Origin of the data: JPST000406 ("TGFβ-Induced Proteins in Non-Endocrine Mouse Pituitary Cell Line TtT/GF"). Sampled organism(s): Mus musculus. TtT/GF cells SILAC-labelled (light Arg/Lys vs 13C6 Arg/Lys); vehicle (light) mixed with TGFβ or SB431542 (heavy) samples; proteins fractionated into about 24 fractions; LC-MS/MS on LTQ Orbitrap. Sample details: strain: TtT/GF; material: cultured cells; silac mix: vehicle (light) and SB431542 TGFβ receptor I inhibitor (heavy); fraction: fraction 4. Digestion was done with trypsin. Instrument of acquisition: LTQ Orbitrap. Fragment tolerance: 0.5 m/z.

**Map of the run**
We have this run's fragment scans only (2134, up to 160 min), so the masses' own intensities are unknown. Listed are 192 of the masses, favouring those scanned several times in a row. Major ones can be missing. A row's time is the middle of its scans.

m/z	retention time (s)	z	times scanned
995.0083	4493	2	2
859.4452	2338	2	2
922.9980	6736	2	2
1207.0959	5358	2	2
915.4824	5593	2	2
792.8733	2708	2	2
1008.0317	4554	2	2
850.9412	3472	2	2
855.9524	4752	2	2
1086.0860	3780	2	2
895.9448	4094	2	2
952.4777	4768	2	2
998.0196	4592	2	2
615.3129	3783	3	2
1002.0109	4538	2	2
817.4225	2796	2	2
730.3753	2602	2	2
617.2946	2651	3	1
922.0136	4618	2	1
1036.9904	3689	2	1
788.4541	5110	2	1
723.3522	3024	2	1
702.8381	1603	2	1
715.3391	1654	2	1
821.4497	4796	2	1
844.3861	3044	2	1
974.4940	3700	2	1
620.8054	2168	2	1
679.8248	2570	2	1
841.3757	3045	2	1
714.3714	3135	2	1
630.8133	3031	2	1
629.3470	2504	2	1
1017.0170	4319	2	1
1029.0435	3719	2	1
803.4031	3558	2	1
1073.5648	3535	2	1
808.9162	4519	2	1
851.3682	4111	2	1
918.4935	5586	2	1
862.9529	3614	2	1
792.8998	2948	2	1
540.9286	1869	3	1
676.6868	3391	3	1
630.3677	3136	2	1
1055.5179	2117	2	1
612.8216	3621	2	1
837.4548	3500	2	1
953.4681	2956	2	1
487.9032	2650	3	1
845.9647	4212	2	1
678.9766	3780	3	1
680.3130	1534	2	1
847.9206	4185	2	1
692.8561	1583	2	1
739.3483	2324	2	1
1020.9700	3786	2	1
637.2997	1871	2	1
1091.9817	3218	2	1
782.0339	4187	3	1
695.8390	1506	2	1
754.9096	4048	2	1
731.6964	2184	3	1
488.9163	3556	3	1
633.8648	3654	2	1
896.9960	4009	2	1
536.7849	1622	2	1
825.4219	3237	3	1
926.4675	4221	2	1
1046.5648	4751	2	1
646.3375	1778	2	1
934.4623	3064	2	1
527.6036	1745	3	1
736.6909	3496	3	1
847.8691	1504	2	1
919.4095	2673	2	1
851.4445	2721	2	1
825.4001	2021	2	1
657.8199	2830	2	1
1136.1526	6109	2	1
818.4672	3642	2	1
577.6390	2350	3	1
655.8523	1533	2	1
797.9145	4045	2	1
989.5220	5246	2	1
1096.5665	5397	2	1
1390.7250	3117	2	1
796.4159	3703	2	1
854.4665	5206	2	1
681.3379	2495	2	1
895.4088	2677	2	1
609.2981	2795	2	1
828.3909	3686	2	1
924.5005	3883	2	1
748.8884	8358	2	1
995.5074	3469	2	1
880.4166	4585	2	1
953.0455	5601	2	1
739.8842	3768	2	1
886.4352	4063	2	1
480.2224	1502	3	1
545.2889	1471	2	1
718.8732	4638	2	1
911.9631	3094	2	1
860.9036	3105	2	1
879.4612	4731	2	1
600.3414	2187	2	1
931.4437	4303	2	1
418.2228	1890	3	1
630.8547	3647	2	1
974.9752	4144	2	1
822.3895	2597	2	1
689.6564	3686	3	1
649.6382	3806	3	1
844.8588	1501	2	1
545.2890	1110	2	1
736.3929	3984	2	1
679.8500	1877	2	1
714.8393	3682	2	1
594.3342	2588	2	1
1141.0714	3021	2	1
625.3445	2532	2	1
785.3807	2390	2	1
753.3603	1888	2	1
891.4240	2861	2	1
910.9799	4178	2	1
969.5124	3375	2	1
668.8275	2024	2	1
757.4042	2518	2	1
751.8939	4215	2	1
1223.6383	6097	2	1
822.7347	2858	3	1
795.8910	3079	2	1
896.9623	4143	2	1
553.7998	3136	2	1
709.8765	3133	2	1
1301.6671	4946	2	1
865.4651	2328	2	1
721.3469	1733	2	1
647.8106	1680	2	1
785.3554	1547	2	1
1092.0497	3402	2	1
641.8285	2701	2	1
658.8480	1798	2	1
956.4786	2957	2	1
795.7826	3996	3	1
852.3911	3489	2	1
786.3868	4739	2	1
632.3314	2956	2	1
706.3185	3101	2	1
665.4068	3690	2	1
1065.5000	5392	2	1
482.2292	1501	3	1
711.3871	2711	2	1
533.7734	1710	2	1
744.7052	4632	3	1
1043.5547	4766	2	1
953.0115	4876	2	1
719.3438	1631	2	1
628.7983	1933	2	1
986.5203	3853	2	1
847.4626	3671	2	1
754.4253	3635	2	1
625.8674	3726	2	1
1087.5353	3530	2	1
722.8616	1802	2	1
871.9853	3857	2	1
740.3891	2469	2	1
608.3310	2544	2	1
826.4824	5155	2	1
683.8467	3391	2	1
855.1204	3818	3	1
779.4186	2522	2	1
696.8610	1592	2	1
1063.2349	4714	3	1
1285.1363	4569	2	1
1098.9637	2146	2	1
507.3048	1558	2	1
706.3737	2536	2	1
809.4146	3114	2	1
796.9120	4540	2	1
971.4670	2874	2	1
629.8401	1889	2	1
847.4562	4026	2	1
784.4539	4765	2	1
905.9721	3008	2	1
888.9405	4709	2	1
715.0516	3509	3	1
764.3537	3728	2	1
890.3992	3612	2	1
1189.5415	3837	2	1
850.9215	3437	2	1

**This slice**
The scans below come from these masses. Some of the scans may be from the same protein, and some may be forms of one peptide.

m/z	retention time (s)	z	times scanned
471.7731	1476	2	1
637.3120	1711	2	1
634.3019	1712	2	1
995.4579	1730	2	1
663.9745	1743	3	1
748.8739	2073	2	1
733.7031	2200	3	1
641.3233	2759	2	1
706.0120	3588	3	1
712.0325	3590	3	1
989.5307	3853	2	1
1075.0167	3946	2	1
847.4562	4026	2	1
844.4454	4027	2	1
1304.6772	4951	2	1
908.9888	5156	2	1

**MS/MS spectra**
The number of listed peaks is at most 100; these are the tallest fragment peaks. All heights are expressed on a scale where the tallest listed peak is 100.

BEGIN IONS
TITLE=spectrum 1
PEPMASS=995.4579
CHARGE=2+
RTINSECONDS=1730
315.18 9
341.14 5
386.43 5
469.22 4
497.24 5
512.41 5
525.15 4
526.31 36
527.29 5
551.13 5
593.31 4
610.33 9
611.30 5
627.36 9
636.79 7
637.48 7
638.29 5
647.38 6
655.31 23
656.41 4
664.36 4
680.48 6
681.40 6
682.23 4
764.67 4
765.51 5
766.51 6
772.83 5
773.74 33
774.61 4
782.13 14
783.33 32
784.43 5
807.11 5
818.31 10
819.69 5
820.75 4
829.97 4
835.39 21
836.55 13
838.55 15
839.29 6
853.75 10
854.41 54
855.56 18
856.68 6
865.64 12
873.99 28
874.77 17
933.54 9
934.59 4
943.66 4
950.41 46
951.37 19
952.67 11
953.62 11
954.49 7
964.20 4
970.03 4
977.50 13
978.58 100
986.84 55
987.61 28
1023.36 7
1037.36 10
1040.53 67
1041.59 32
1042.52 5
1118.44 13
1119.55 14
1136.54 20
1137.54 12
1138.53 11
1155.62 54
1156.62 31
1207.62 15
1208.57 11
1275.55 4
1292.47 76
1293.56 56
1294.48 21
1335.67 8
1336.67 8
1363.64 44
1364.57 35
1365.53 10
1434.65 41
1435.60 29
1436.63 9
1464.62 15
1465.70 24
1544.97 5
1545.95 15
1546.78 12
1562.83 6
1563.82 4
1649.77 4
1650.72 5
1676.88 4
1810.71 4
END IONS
Fragment matches:
y2 +C[+57.0215]R[+6.0201]: 341.14
y3 +Q: 469.22
y4 +G: 526.31
y5 +E: 655.31
y6 +Q: 783.33
y7 +A: 854.41
y9 +SV: 1040.53
y10 +D: 1155.62
y11 +H: 1292.47
y12 +A: 1363.64
y13 +A: 1434.65
y14 +Q: 1562.83
y14++: 782.13
y15++ +I: 838.55
y16++ +A: 873.99
b3 +NEA: 315.18
b6 +IQA: 627.36
b8 +AH: 835.39
b9 +D: 950.41
b10 +S: 1037.36
b11 +V: 1136.54
b12 +A: 1207.62
b13 +Q: 1335.67
b14 +E: 1464.62
b16 +GQ: 1649.77
y11-NH3: 1275.55
b6-NH3: 610.33
b7-H2O: 680.48
b7-NH3: 681.40
b8-NH3: 818.31
b11-H2O: 1118.44
b11-NH3: 1119.55
p-H2O++: 986.84
y4 isotope: 527.29
y5 isotope: 656.41
y6 isotope: 784.43
b8 isotope: 836.55
y7 isotope: 855.56
b9 isotope: 951.37
y9 isotope: 1041.59
y10 isotope: 1156.62
b12 isotope: 1208.57
y11 isotope: 1293.56
b13 isotope: 1336.67
y12 isotope: 1364.57
y13 isotope: 1435.60
y14 isotope: 1563.82
b16 isotope: 1650.72
Peptide: NEAIQAAHDSVAQEGQC[+57.0215]R[+6.0201] (0.99)

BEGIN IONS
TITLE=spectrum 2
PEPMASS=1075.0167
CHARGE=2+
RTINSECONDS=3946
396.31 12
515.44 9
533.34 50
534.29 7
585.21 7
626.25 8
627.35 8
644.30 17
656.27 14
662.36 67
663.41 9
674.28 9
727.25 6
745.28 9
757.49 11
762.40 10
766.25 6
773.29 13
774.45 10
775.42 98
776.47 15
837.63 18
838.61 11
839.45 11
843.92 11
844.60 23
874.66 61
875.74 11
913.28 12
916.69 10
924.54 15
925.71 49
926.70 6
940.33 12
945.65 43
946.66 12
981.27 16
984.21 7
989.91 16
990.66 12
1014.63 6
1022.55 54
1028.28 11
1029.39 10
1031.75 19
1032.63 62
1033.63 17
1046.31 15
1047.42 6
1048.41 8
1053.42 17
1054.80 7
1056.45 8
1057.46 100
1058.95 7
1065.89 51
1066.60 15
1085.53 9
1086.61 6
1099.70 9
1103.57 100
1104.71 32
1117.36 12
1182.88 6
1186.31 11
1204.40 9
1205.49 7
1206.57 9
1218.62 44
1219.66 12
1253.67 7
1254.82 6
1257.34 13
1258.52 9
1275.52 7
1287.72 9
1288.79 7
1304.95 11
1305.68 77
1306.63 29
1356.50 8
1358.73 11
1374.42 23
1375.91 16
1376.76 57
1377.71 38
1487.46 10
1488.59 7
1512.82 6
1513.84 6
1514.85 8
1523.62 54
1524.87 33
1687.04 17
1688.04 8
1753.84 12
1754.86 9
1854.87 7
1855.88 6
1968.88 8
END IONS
Fragment matches:
y3 +TNR[+6.0201]: 396.31
y4 +H: 533.34
y5 +E: 662.36
y6 +I: 775.42
y7 +V: 874.66
y8 +A: 945.65
y9 +S: 1032.63
y10 +A: 1103.57
y11 +D: 1218.62
y12 +S: 1305.68
y13 +A: 1376.76
y14 +F: 1523.62
y14++: 762.40
y15++ +Y: 843.92
y16++ +Y: 925.71
y17++ +E: 989.91
b5: 626.25
b6 +F: 773.29
b12: 1275.52
b16: 1753.84
b17 +T: 1854.87
b18 +N: 1968.88
y6-H2O: 757.49
y9-H2O: 1014.63
y12-H2O: 1287.72
y13-H2O: 1358.73
y5-H2O or y12-H2O++: 644.30
p-H2O++: 1065.89
y4 isotope: 534.29
y5 isotope: 663.41
y6 isotope: 776.47
y7 isotope: 875.74
y8 isotope: 946.66
y9 isotope: 1033.63
y10 isotope: 1104.71
y11 isotope: 1219.66
y12-H2O isotope: 1288.79
y12 isotope: 1306.63
y13 isotope: 1377.71
b16 isotope: 1754.86
b17 isotope: 1855.88
Peptide: AVEYYFASDASAVIEHTNR[+6.0201] (0.99)

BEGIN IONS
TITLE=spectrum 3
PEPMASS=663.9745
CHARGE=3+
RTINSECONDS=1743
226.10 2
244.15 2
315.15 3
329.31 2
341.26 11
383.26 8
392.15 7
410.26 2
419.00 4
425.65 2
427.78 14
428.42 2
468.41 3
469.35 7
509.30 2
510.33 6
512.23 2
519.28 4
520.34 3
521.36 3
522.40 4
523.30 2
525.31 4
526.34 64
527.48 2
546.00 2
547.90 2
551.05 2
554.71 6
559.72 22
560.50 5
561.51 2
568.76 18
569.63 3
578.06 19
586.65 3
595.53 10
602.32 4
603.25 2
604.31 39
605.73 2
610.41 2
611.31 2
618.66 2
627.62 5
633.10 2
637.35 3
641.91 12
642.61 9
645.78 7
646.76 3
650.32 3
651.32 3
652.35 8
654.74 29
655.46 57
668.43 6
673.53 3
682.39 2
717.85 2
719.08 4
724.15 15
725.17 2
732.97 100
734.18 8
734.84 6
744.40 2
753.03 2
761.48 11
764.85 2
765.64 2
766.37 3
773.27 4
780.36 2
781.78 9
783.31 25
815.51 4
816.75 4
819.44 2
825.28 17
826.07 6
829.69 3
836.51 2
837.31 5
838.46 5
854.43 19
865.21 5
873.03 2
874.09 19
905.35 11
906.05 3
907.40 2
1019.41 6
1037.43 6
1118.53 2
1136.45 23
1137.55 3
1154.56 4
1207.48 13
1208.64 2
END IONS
The same neutral mass as scan 1, at another charge and at about the same time. Shared peaks include scan 1's y3, y4, y5, y6, y7, y14++, y15++ and y16++.
Fragment matches:
y2 +C[+57.0215]R[+6.0201]: 341.26
y3 +Q: 469.35
y4 +G: 526.34
y5 +E: 655.46
y6 +Q: 783.31
y7 +A: 854.43
y7++: 427.78
y10++ +DSV: 578.06
y14++: 781.78
y15++ +I: 838.46
y16++ +A: 874.09
b2 +NE: 244.15
b3 +A: 315.15
b10: 1037.43
b10++: 519.28
b11 +V: 1136.45
b11++: 568.76
b12 +A: 1207.48
b12++: 604.31
b13++ +Q: 668.43
b14++ +E: 732.97
b15++ +G: 761.48
b16++ +Q: 825.28
b17++ +C[+57.0215]: 905.35
b12-H2O++: 595.53
b11-H2O++ or y15+++: 559.72
y4 isotope: 527.48
b12 isotope: 1208.64
Peptide: NEAIQAAHDSVAQEGQC[+57.0215]R[+6.0201] (0.99)

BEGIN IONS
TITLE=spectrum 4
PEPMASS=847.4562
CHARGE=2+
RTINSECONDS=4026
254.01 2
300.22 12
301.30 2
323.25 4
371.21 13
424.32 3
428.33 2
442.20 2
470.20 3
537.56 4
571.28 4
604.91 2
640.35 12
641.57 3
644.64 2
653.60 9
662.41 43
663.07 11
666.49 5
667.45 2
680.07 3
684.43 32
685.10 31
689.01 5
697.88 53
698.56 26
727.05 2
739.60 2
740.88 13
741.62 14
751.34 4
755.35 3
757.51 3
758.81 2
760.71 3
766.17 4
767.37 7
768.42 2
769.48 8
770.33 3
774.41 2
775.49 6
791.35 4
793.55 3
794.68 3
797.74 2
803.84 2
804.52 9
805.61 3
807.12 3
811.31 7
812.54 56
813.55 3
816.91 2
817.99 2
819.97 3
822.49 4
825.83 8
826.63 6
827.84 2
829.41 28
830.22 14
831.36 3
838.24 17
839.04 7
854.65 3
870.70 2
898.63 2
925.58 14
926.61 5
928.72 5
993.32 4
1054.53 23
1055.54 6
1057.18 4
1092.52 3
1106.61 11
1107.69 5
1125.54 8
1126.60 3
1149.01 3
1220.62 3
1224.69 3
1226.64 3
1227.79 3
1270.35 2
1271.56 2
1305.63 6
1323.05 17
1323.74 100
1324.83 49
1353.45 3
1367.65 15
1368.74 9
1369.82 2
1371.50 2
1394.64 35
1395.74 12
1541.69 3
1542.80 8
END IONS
Fragment matches:
y3 +GLK[+6.0201]: 323.25
y4 +T: 424.32
y6 +EL: 666.49
y7 +T: 767.37
y9 +AS: 925.58
y10 +E: 1054.53
y11 +A: 1125.54
y12 +T: 1226.64
y13 +P: 1323.74
y13++: 662.41
y14 +A: 1394.64
y14++: 697.88
b2 +IW: 300.22
b3 +A: 371.21
b6 +PTA: 640.35
b7 +E: 769.48
b15: 1541.69
y13-H2O: 1305.63
y13-H2O++: 653.60
b7-H2O: 751.34
b8-H2O: 822.49
p-H2O++: 838.24
y6 isotope: 667.45
y7 isotope: 768.42
b7 isotope: 770.33
y9 isotope: 926.61
y10 isotope: 1055.54
y11 isotope: 1126.60
y12 isotope: 1227.79
y13 isotope: 1324.83
y14 isotope: 1395.74
Peptide: IWAPTAEASTELTGLK[+6.0201] (0.99)

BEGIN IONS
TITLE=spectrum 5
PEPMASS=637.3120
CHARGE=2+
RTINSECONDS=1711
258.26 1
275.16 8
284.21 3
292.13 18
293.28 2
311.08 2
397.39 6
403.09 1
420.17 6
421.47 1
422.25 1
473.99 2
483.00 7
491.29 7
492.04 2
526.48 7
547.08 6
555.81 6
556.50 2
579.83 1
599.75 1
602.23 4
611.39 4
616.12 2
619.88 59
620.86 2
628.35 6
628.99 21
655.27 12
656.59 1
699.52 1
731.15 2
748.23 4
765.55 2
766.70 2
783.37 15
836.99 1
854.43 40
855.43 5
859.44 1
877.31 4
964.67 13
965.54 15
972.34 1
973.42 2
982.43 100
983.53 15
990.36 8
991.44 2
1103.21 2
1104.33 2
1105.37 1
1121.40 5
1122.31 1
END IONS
Fragment matches:
y2 +MK[+6.0201]: 284.21
y3 +I: 397.39
y5 +EE: 655.27
y6 +Q: 783.37
y7 +A: 854.43
y8 +Q: 982.43
y9++ +Q: 555.81
b2 +YQ: 292.13
b3 +Q: 420.17
b4 +A: 491.29
b6 +QE: 748.23
b7 +E: 877.31
b8 +I: 990.36
b9 +M: 1121.40
y8-NH3: 965.54
b2-NH3: 275.16
b5-NH3: 602.23
b9-NH3: 1104.33
p-H2O++: 628.35
p-NH3++: 628.99
y7 isotope: 855.43
y8 isotope: 983.53
b8 isotope: 991.44
b9-NH3 isotope: 1105.37
b9 isotope: 1122.31
Peptide: YQQAQEEIMK[+6.0201] (0.99)

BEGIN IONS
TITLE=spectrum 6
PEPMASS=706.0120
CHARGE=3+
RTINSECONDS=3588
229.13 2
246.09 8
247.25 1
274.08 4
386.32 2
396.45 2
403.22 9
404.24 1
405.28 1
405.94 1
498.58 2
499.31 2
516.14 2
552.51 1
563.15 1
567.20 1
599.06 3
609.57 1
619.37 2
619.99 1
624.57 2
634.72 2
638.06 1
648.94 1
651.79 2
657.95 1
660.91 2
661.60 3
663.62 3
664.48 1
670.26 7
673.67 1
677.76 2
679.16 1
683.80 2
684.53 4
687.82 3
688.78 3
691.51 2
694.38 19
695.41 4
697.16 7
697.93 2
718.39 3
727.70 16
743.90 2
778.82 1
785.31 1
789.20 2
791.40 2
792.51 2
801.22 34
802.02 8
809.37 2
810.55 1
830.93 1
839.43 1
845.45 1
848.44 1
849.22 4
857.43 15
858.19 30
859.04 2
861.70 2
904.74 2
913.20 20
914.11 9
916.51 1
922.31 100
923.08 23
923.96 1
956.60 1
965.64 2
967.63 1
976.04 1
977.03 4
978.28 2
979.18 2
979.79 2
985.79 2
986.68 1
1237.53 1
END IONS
Fragment matches:
y10++: 619.37
y12++ +SE: 727.70
y13++ +F: 801.22
y14++ +L: 857.43
y15++ +E: 922.31
b2 +C[+57.0215]L: 274.08
b3 +E: 403.22
b16++: 985.79
a2: 246.09
b3 isotope: 404.24
Peptide: C[+57.0215]LELFSELAEDKENYKK (0.99)

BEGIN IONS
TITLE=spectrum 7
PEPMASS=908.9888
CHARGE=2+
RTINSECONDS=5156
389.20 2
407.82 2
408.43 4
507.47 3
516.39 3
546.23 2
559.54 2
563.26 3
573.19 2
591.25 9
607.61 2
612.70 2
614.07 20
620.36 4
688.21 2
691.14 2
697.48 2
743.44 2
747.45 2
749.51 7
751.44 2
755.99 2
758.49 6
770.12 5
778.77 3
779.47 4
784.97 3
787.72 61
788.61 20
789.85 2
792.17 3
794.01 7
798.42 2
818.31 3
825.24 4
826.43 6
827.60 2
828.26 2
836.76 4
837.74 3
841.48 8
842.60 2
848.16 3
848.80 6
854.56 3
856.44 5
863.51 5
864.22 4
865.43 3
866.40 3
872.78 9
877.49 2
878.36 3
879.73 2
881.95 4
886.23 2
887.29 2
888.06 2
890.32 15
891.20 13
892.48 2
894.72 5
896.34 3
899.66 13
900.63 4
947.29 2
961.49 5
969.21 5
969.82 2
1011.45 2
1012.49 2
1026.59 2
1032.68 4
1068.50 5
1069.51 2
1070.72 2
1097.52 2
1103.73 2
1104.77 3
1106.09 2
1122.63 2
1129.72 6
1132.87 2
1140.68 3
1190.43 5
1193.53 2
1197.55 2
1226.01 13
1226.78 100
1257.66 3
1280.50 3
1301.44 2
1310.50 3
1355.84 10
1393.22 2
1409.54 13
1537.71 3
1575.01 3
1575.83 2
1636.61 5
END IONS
Fragment matches:
y4: 408.43
y5 +V: 507.47
y6 +L: 620.36
y7 +E: 749.51
y10 +ALV: 1032.68
y11 +P: 1129.72
y12 +P: 1226.78
y12++: 614.07
y13 +E: 1355.84
y14++ +C[+57.0215]: 758.49
y15++ +A: 794.01
b5: 591.25
b8 +PPA: 856.44
b10 +LV: 1068.50
b11 +E: 1197.55
b13 +LV: 1409.54
b15 +GA: 1537.71
b5-H2O: 573.19
a5: 563.26
b10 isotope: 1069.51
Peptide: VMAC[+57.0215]EPPALVELVGAVR[+6.0201] (0.99)

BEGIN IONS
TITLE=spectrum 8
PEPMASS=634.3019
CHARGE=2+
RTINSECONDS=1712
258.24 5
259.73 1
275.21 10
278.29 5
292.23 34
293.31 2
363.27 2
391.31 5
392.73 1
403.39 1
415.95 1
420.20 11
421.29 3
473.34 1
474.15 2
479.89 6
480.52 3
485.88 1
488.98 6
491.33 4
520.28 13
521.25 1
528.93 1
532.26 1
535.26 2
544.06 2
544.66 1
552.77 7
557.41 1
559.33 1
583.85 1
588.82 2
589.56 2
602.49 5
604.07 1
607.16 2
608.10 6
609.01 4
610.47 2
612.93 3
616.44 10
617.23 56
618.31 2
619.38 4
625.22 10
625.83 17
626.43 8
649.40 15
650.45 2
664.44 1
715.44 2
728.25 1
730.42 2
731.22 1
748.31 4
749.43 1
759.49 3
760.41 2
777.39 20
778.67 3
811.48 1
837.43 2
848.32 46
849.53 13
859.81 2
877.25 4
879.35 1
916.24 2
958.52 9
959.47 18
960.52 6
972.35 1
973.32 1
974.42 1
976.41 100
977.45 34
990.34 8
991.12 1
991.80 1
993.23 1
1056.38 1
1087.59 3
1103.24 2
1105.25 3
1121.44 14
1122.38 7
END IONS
Against scan 5, this peptide measures about 6.02 Da lighter. The peaks in common include scan 5's b2, b3, b4, b6, b7, b8 and b9. Moved by the same mass: that scan's y2 to 278.29, y3 to 391.31, y5 to 649.40, y6 to 777.39, y7 to 848.32.
Fragment matches:
y2 +MK: 278.29
y3 +I: 391.31
y4 +E: 520.28
y5 +E: 649.40
y6 +Q: 777.39
y7 +A: 848.32
y8 +Q: 976.41
y8++: 488.98
y9++ +Q: 552.77
b2 +YQ: 292.23
b3 +Q: 420.20
b4 +A: 491.33
b5 +Q: 619.38
b6 +E: 748.31
b7 +E: 877.25
b8 +I: 990.34
b9 +M: 1121.44
y6-H2O: 759.49
y8-H2O: 958.52
y8-NH3: 959.47
y9-NH3: 1087.59
b2-NH3: 275.21
b4-NH3: 474.15
p-H2O++: 625.22
b3 isotope: 421.29
y4 isotope: 521.25
y5 isotope: 650.45
b6 isotope: 749.43
y8-NH3 isotope: 960.52
y8 isotope: 977.45
b9 isotope: 1122.38
Peptide: YQQAQEEIMK (0.99)

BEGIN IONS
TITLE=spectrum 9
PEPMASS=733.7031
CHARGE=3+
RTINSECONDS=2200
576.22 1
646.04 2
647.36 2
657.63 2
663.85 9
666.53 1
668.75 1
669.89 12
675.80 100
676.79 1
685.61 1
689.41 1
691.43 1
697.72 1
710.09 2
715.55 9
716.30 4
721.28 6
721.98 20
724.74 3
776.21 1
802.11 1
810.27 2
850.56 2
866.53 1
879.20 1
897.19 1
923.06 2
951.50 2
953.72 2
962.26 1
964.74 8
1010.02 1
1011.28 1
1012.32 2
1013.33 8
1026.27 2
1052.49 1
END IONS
Fragment matches:
y7: 850.56
y18++: 964.74
y19++ +P: 1013.33
y19-H2O+++: 669.89
b7-H2O: 716.30
b14++ or y19+++: 675.80
Peptide: SSPPVEHPAGTSTTDNDVIIR[+6.0201] (0.99)

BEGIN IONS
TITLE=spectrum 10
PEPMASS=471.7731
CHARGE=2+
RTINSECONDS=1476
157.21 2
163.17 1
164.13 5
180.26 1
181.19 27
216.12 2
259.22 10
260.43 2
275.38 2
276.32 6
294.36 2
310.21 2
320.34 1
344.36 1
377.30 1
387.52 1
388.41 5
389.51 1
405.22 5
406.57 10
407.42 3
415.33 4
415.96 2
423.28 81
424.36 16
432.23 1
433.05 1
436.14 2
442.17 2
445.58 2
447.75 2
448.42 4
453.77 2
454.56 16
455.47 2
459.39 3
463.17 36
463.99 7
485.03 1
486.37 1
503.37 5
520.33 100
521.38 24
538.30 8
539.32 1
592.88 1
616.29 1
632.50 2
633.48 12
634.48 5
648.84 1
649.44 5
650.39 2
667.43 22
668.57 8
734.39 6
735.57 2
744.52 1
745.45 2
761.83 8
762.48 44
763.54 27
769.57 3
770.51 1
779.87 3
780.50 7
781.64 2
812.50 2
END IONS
Fragment matches:
y1 +R[+6.0201]: 181.19
y3 +LE: 423.28
y4 +D: 538.30
y5 +E: 667.43
y6++ +R[+6.0201]: 415.33
b2 +LR[+6.0201]: 276.32
b4 +ED: 520.33
b5 +L: 633.48
b6 +E: 762.48
y1-NH3: 164.13
y5-H2O: 649.44
y6-NH3: 812.50
b2-NH3: 259.22
b3-NH3: 388.41
b4-NH3: 503.37
p-H2O++: 463.17
b3-NH3 isotope: 389.51
y3 isotope: 424.36
b4 isotope: 521.38
y4 isotope: 539.32
b5 isotope: 634.48
y5 isotope: 668.57
b6 isotope: 763.54
Peptide: LR[+6.0201]EDLER[+6.0201] (0.99)

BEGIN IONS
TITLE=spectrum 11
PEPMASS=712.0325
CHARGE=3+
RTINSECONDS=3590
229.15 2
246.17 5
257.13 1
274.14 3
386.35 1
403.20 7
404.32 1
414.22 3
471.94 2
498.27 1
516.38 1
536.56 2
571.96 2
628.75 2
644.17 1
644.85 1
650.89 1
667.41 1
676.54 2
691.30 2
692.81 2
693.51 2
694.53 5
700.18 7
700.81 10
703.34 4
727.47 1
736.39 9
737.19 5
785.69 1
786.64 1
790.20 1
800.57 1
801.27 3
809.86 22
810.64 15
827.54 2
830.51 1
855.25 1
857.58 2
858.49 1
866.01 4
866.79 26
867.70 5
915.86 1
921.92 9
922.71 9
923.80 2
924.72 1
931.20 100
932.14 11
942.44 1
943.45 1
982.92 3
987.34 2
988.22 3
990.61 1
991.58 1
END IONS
Against scan 6, the neutral mass is about 18.06 Da heavier. Recurring here: scan 6's b2 and b3. Moved by the same mass, divided by the ion's charge: that scan's y10++ to 628.75, y12++ to 736.39, y13++ to 809.86, y14++ to 866.79, y15++ to 931.20.
Fragment matches:
y5: 693.51
y6 +K[+6.0201]: 827.54
y6++: 414.22
y10++: 628.75
y12++ +SE: 736.39
y13++ +F: 809.86
y14++ +L: 866.79
y15++ +E: 931.20
b2 +C[+57.0215]L: 274.14
b3 +E: 403.20
y14-H2O++: 857.58
y15-H2O++: 921.92
a2: 246.17
b3 isotope: 404.32
Peptide: C[+57.0215]LELFSELAEDK[+6.0201]ENYK[+6.0201]K[+6.0201] (0.99)

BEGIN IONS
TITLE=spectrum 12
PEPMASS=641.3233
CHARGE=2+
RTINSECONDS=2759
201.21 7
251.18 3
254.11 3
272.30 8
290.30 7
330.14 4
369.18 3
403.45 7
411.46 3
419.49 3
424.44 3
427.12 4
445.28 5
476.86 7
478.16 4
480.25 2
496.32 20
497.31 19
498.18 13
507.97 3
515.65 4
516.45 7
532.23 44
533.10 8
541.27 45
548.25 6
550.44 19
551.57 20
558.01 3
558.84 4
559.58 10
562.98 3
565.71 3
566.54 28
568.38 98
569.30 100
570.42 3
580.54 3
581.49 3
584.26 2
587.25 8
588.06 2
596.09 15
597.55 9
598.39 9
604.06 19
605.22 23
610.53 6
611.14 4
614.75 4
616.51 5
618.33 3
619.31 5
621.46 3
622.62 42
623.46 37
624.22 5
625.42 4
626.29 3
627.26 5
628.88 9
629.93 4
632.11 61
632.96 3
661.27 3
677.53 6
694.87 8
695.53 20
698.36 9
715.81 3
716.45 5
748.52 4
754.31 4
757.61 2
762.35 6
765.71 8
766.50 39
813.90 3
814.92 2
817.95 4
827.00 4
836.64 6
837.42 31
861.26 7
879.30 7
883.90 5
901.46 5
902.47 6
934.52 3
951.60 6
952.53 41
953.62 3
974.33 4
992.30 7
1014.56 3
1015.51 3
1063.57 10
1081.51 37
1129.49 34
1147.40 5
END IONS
Fragment matches:
y2 +HK[+6.0201]: 290.30
y3 +I: 403.45
y4 +Y: 566.54
y5 +E: 695.53
y6 +A: 766.50
y7 +A: 837.42
y8 +D: 952.53
y9 +E: 1081.51
y9++: 541.27
b2 +SL: 201.21
b3 +E: 330.14
b4 +D: 445.28
b6 +AA: 587.25
b7 +E: 716.45
b8 +Y: 879.30
b10 +IH: 1129.49
y6-H2O: 748.52
y8-H2O: 934.52
y9-H2O: 1063.57
b6-H2O: 569.30
b7-H2O: 698.36
p-H2O++: 632.11
b6-H2O isotope: 570.42
b6 isotope: 588.06
y8 isotope: 953.62
Peptide: SLEDAAEYIHK[+6.0201] (0.99)

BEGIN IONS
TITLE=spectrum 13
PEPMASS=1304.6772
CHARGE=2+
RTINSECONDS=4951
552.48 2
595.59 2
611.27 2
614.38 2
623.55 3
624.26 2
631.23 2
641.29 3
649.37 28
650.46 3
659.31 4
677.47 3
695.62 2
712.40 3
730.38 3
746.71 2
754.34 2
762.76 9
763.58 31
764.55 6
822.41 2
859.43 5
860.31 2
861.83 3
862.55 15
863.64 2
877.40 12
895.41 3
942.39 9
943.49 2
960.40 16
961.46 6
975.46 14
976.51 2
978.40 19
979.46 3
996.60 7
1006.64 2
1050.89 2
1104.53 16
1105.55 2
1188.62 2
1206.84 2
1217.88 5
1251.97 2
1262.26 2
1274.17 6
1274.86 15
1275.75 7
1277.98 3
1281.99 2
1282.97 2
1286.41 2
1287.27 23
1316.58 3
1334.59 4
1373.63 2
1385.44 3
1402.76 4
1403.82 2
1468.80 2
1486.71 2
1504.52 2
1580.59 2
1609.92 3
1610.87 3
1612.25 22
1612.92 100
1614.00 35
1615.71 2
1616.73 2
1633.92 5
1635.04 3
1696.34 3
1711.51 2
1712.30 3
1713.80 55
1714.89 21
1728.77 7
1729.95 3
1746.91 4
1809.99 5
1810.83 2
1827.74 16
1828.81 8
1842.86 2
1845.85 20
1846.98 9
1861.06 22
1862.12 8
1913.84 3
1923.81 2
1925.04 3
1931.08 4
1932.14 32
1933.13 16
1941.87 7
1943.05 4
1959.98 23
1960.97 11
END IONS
Fragment matches:
y6: 649.37
y7 +N: 763.58
y8 +V: 862.55
y9 +I: 975.46
y10 +E: 1104.53
y12 +GL: 1274.86
y13 +Q: 1402.76
y15 +PL: 1612.92
y16 +T: 1713.80
y17 +F: 1861.06
y18 +A: 1932.14
b8: 677.47
b10 +AF: 895.41
b11 +T: 996.60
b14 +PLQ: 1334.59
b17 +GLE: 1633.92
b18 +I: 1746.91
b19 +V: 1845.85
b20 +N: 1959.98
b8-H2O: 659.31
b9-H2O: 730.38
b10-H2O: 877.40
b11-H2O: 978.40
b13-H2O: 1188.62
b14-H2O: 1316.58
b16-H2O: 1486.71
b18-H2O: 1728.77
b20-H2O: 1941.87
y6 isotope: 650.46
y7 isotope: 764.55
y8 isotope: 863.64
y9 isotope: 976.51
b11-H2O isotope: 979.46
y10 isotope: 1105.55
y12 isotope: 1275.75
y13 isotope: 1403.82
y15 isotope: 1614.00
b17 isotope: 1635.04
y16 isotope: 1714.89
b19 isotope: 1846.98
y17 isotope: 1862.12
y18 isotope: 1933.13
b20 isotope: 1960.97
Peptide: SSGTASSVAFTPLQGLEIVNPQAAEK[+6.0201] (0.99)

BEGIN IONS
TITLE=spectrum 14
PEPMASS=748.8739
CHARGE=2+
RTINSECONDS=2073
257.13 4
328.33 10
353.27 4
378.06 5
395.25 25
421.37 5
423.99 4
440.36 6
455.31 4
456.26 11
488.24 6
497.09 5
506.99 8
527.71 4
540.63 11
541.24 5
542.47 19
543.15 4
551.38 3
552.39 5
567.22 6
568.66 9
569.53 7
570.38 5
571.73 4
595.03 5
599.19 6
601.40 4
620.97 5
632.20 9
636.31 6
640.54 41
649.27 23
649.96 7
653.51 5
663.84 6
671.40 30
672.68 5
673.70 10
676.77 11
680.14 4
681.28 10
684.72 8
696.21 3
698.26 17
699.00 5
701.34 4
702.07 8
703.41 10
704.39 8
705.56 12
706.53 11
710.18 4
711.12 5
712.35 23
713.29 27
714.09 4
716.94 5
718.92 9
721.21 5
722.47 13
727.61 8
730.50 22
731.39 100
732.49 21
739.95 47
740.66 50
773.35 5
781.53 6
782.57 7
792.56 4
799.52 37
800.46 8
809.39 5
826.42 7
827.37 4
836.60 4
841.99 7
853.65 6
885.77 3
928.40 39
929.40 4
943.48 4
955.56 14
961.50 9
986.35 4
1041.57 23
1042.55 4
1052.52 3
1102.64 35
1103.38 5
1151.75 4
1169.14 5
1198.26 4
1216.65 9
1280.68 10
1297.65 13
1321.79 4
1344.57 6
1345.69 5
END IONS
Fragment matches:
y3 +NQK[+6.0201]: 395.25
y4 +F: 542.47
y5 +E: 671.40
y6 +Q: 799.52
y7 +E: 928.40
y8 +L: 1041.57
y10 +QQ: 1297.65
y10++: 649.27
y11++ +Q: 713.29
b3 +AQQ: 328.33
b4 +Q: 456.26
b6 +LE: 698.26
b7 +Q: 826.42
b8 +E: 955.56
b9 +F: 1102.64
b10 +N: 1216.65
b11 +Q: 1344.57
y6-H2O: 781.53
y9-H2O: 1151.75
y10-NH3: 1280.68
y10-H2O++: 640.54
b5-H2O: 551.38
b5-NH3: 552.39
b6-NH3: 681.28
b7-NH3: 809.39
p-H2O++: 739.95
y6 isotope: 800.46
b7 isotope: 827.37
y7 isotope: 929.40
y8 isotope: 1042.55
b11 isotope: 1345.69
Peptide: AQQQLEQEFNQK[+6.0201] (0.99)

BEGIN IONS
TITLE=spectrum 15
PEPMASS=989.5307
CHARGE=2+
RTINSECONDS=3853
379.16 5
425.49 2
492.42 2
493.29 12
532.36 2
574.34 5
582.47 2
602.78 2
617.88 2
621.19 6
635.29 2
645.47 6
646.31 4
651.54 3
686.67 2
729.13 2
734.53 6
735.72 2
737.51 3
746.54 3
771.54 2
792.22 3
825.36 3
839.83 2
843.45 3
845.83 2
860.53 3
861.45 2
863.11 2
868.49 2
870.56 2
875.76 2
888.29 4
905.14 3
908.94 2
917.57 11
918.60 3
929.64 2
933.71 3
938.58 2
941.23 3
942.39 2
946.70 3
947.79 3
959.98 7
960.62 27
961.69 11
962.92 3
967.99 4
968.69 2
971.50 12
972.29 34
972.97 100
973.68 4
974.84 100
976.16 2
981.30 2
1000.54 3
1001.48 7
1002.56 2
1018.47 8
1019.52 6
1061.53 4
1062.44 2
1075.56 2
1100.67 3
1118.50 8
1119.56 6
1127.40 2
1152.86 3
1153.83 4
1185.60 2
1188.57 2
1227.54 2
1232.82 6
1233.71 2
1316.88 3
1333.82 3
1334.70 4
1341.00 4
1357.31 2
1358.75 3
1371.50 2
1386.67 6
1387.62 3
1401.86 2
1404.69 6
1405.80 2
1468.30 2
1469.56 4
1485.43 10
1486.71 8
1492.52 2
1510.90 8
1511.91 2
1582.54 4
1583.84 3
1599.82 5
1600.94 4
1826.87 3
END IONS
Fragment matches:
y3 +PEK[+6.0201]: 379.16
y4 +N: 493.29
y5 +Q: 621.19
y6 +L: 734.53
y8 +PE: 960.62
y9 +T: 1061.53
y10 +G: 1118.50
y12 +TN: 1333.82
y13 +A: 1404.69
b5: 574.34
b6 +A: 645.47
b7 +T: 746.54
b8 +N: 860.53
b9 +G: 917.57
b10 +T: 1018.47
b14: 1485.43
b15 +N: 1599.82
y10-H2O: 1100.67
y13-H2O: 1386.67
b8-NH3: 843.45
b10-H2O: 1000.54
b10-NH3: 1001.48
b12-NH3: 1227.54
y6 isotope: 735.72
b8 isotope: 861.45
b9 isotope: 918.60
y8 isotope: 961.69
b10-NH3 isotope: 1002.56
b10 isotope: 1019.52
y9 isotope: 1062.44
y10 isotope: 1119.56
y13 isotope: 1405.80
b15 isotope: 1600.94
Peptide: ALYLIATNGTPELQNPEK[+6.0201] (0.99)

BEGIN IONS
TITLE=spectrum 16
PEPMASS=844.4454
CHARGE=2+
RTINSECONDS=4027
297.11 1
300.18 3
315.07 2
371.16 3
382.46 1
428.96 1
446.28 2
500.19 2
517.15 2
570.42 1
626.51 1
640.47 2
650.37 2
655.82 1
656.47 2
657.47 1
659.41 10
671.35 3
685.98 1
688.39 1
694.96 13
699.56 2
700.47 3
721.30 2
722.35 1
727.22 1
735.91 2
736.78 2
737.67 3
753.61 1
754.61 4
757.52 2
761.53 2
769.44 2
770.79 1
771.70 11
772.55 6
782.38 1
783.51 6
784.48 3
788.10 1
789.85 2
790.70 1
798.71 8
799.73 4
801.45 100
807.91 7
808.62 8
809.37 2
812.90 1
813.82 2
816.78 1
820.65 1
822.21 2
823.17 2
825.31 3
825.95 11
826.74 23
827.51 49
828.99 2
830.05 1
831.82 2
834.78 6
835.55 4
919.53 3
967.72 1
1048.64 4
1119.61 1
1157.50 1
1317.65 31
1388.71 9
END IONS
Relative to scan 4, the neutral mass is about 6.02 Da lighter. The peaks in common include scan 4's b3, b6 and b7. Moved by the same mass, divided by the ion's charge: scan 4's y9 to 919.53, y10 to 1048.64, y13 to 1317.65, y13++ to 659.41, y14 to 1388.71.
Fragment matches:
y9: 919.53
y10 +E: 1048.64
y13 +PTA: 1317.65
y13++: 659.41
y14 +A: 1388.71
y14++: 694.96
b3 +IWA: 371.16
b6 +PTA: 640.47
b7 +E: 769.44
Peptide: IWAPTAEASTELTGLK (0.99)

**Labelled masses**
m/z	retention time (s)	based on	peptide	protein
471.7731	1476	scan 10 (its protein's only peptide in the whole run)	LR[+6.0201]EDLER[+6.0201]	Rps18 (rests on one peptide)
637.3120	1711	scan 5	YQQAQEEIMK[+6.0201]	Rai14
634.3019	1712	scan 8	YQQAQEEIMK	Rai14
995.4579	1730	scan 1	NEAIQAAHDSVAQEGQC[+57.0215]R[+6.0201]	Uchl1
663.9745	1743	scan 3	NEAIQAAHDSVAQEGQC[+57.0215]R[+6.0201]	Uchl1
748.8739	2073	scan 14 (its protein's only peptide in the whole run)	AQQQLEQEFNQK[+6.0201]	Rabep1 (rests on one peptide)
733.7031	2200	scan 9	SSPPVEHPAGTSTTDNDVIIR[+6.0201]	Rai14
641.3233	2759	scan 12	SLEDAAEYIHK[+6.0201]	Rai14
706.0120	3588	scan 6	C[+57.0215]LELFSELAEDKENYKK	Hsp90ab1
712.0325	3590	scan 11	C[+57.0215]LELFSELAEDK[+6.0201]ENYK[+6.0201]K[+6.0201]	Hsp90ab1
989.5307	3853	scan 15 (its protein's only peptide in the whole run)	ALYLIATNGTPELQNPEK[+6.0201]	Pak1 (or a close relative) (rests on one peptide)
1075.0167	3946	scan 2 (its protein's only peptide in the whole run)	AVEYYFASDASAVIEHTNR[+6.0201]	Gfpt1 (rests on one peptide)
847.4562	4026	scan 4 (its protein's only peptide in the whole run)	IWAPTAEASTELTGLK[+6.0201]	Dcaf8 (rests on one peptide)
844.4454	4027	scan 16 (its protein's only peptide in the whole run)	IWAPTAEASTELTGLK	Dcaf8 (rests on one peptide)
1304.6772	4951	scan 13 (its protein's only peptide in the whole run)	SSGTASSVAFTPLQGLEIVNPQAAEK[+6.0201]	Prpf31 (rests on one peptide)
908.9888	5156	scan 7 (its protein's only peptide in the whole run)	VMAC[+57.0215]EPPALVELVGAVR[+6.0201]	Ssc5d (rests on one peptide)

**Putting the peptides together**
- Scans 5, 8, 9 and 12: 3 peptides of Ankycorbin (Rai14, Q9EP71). These scans cover residues 413-433, 601-610 and 667-677 of its 979 residues.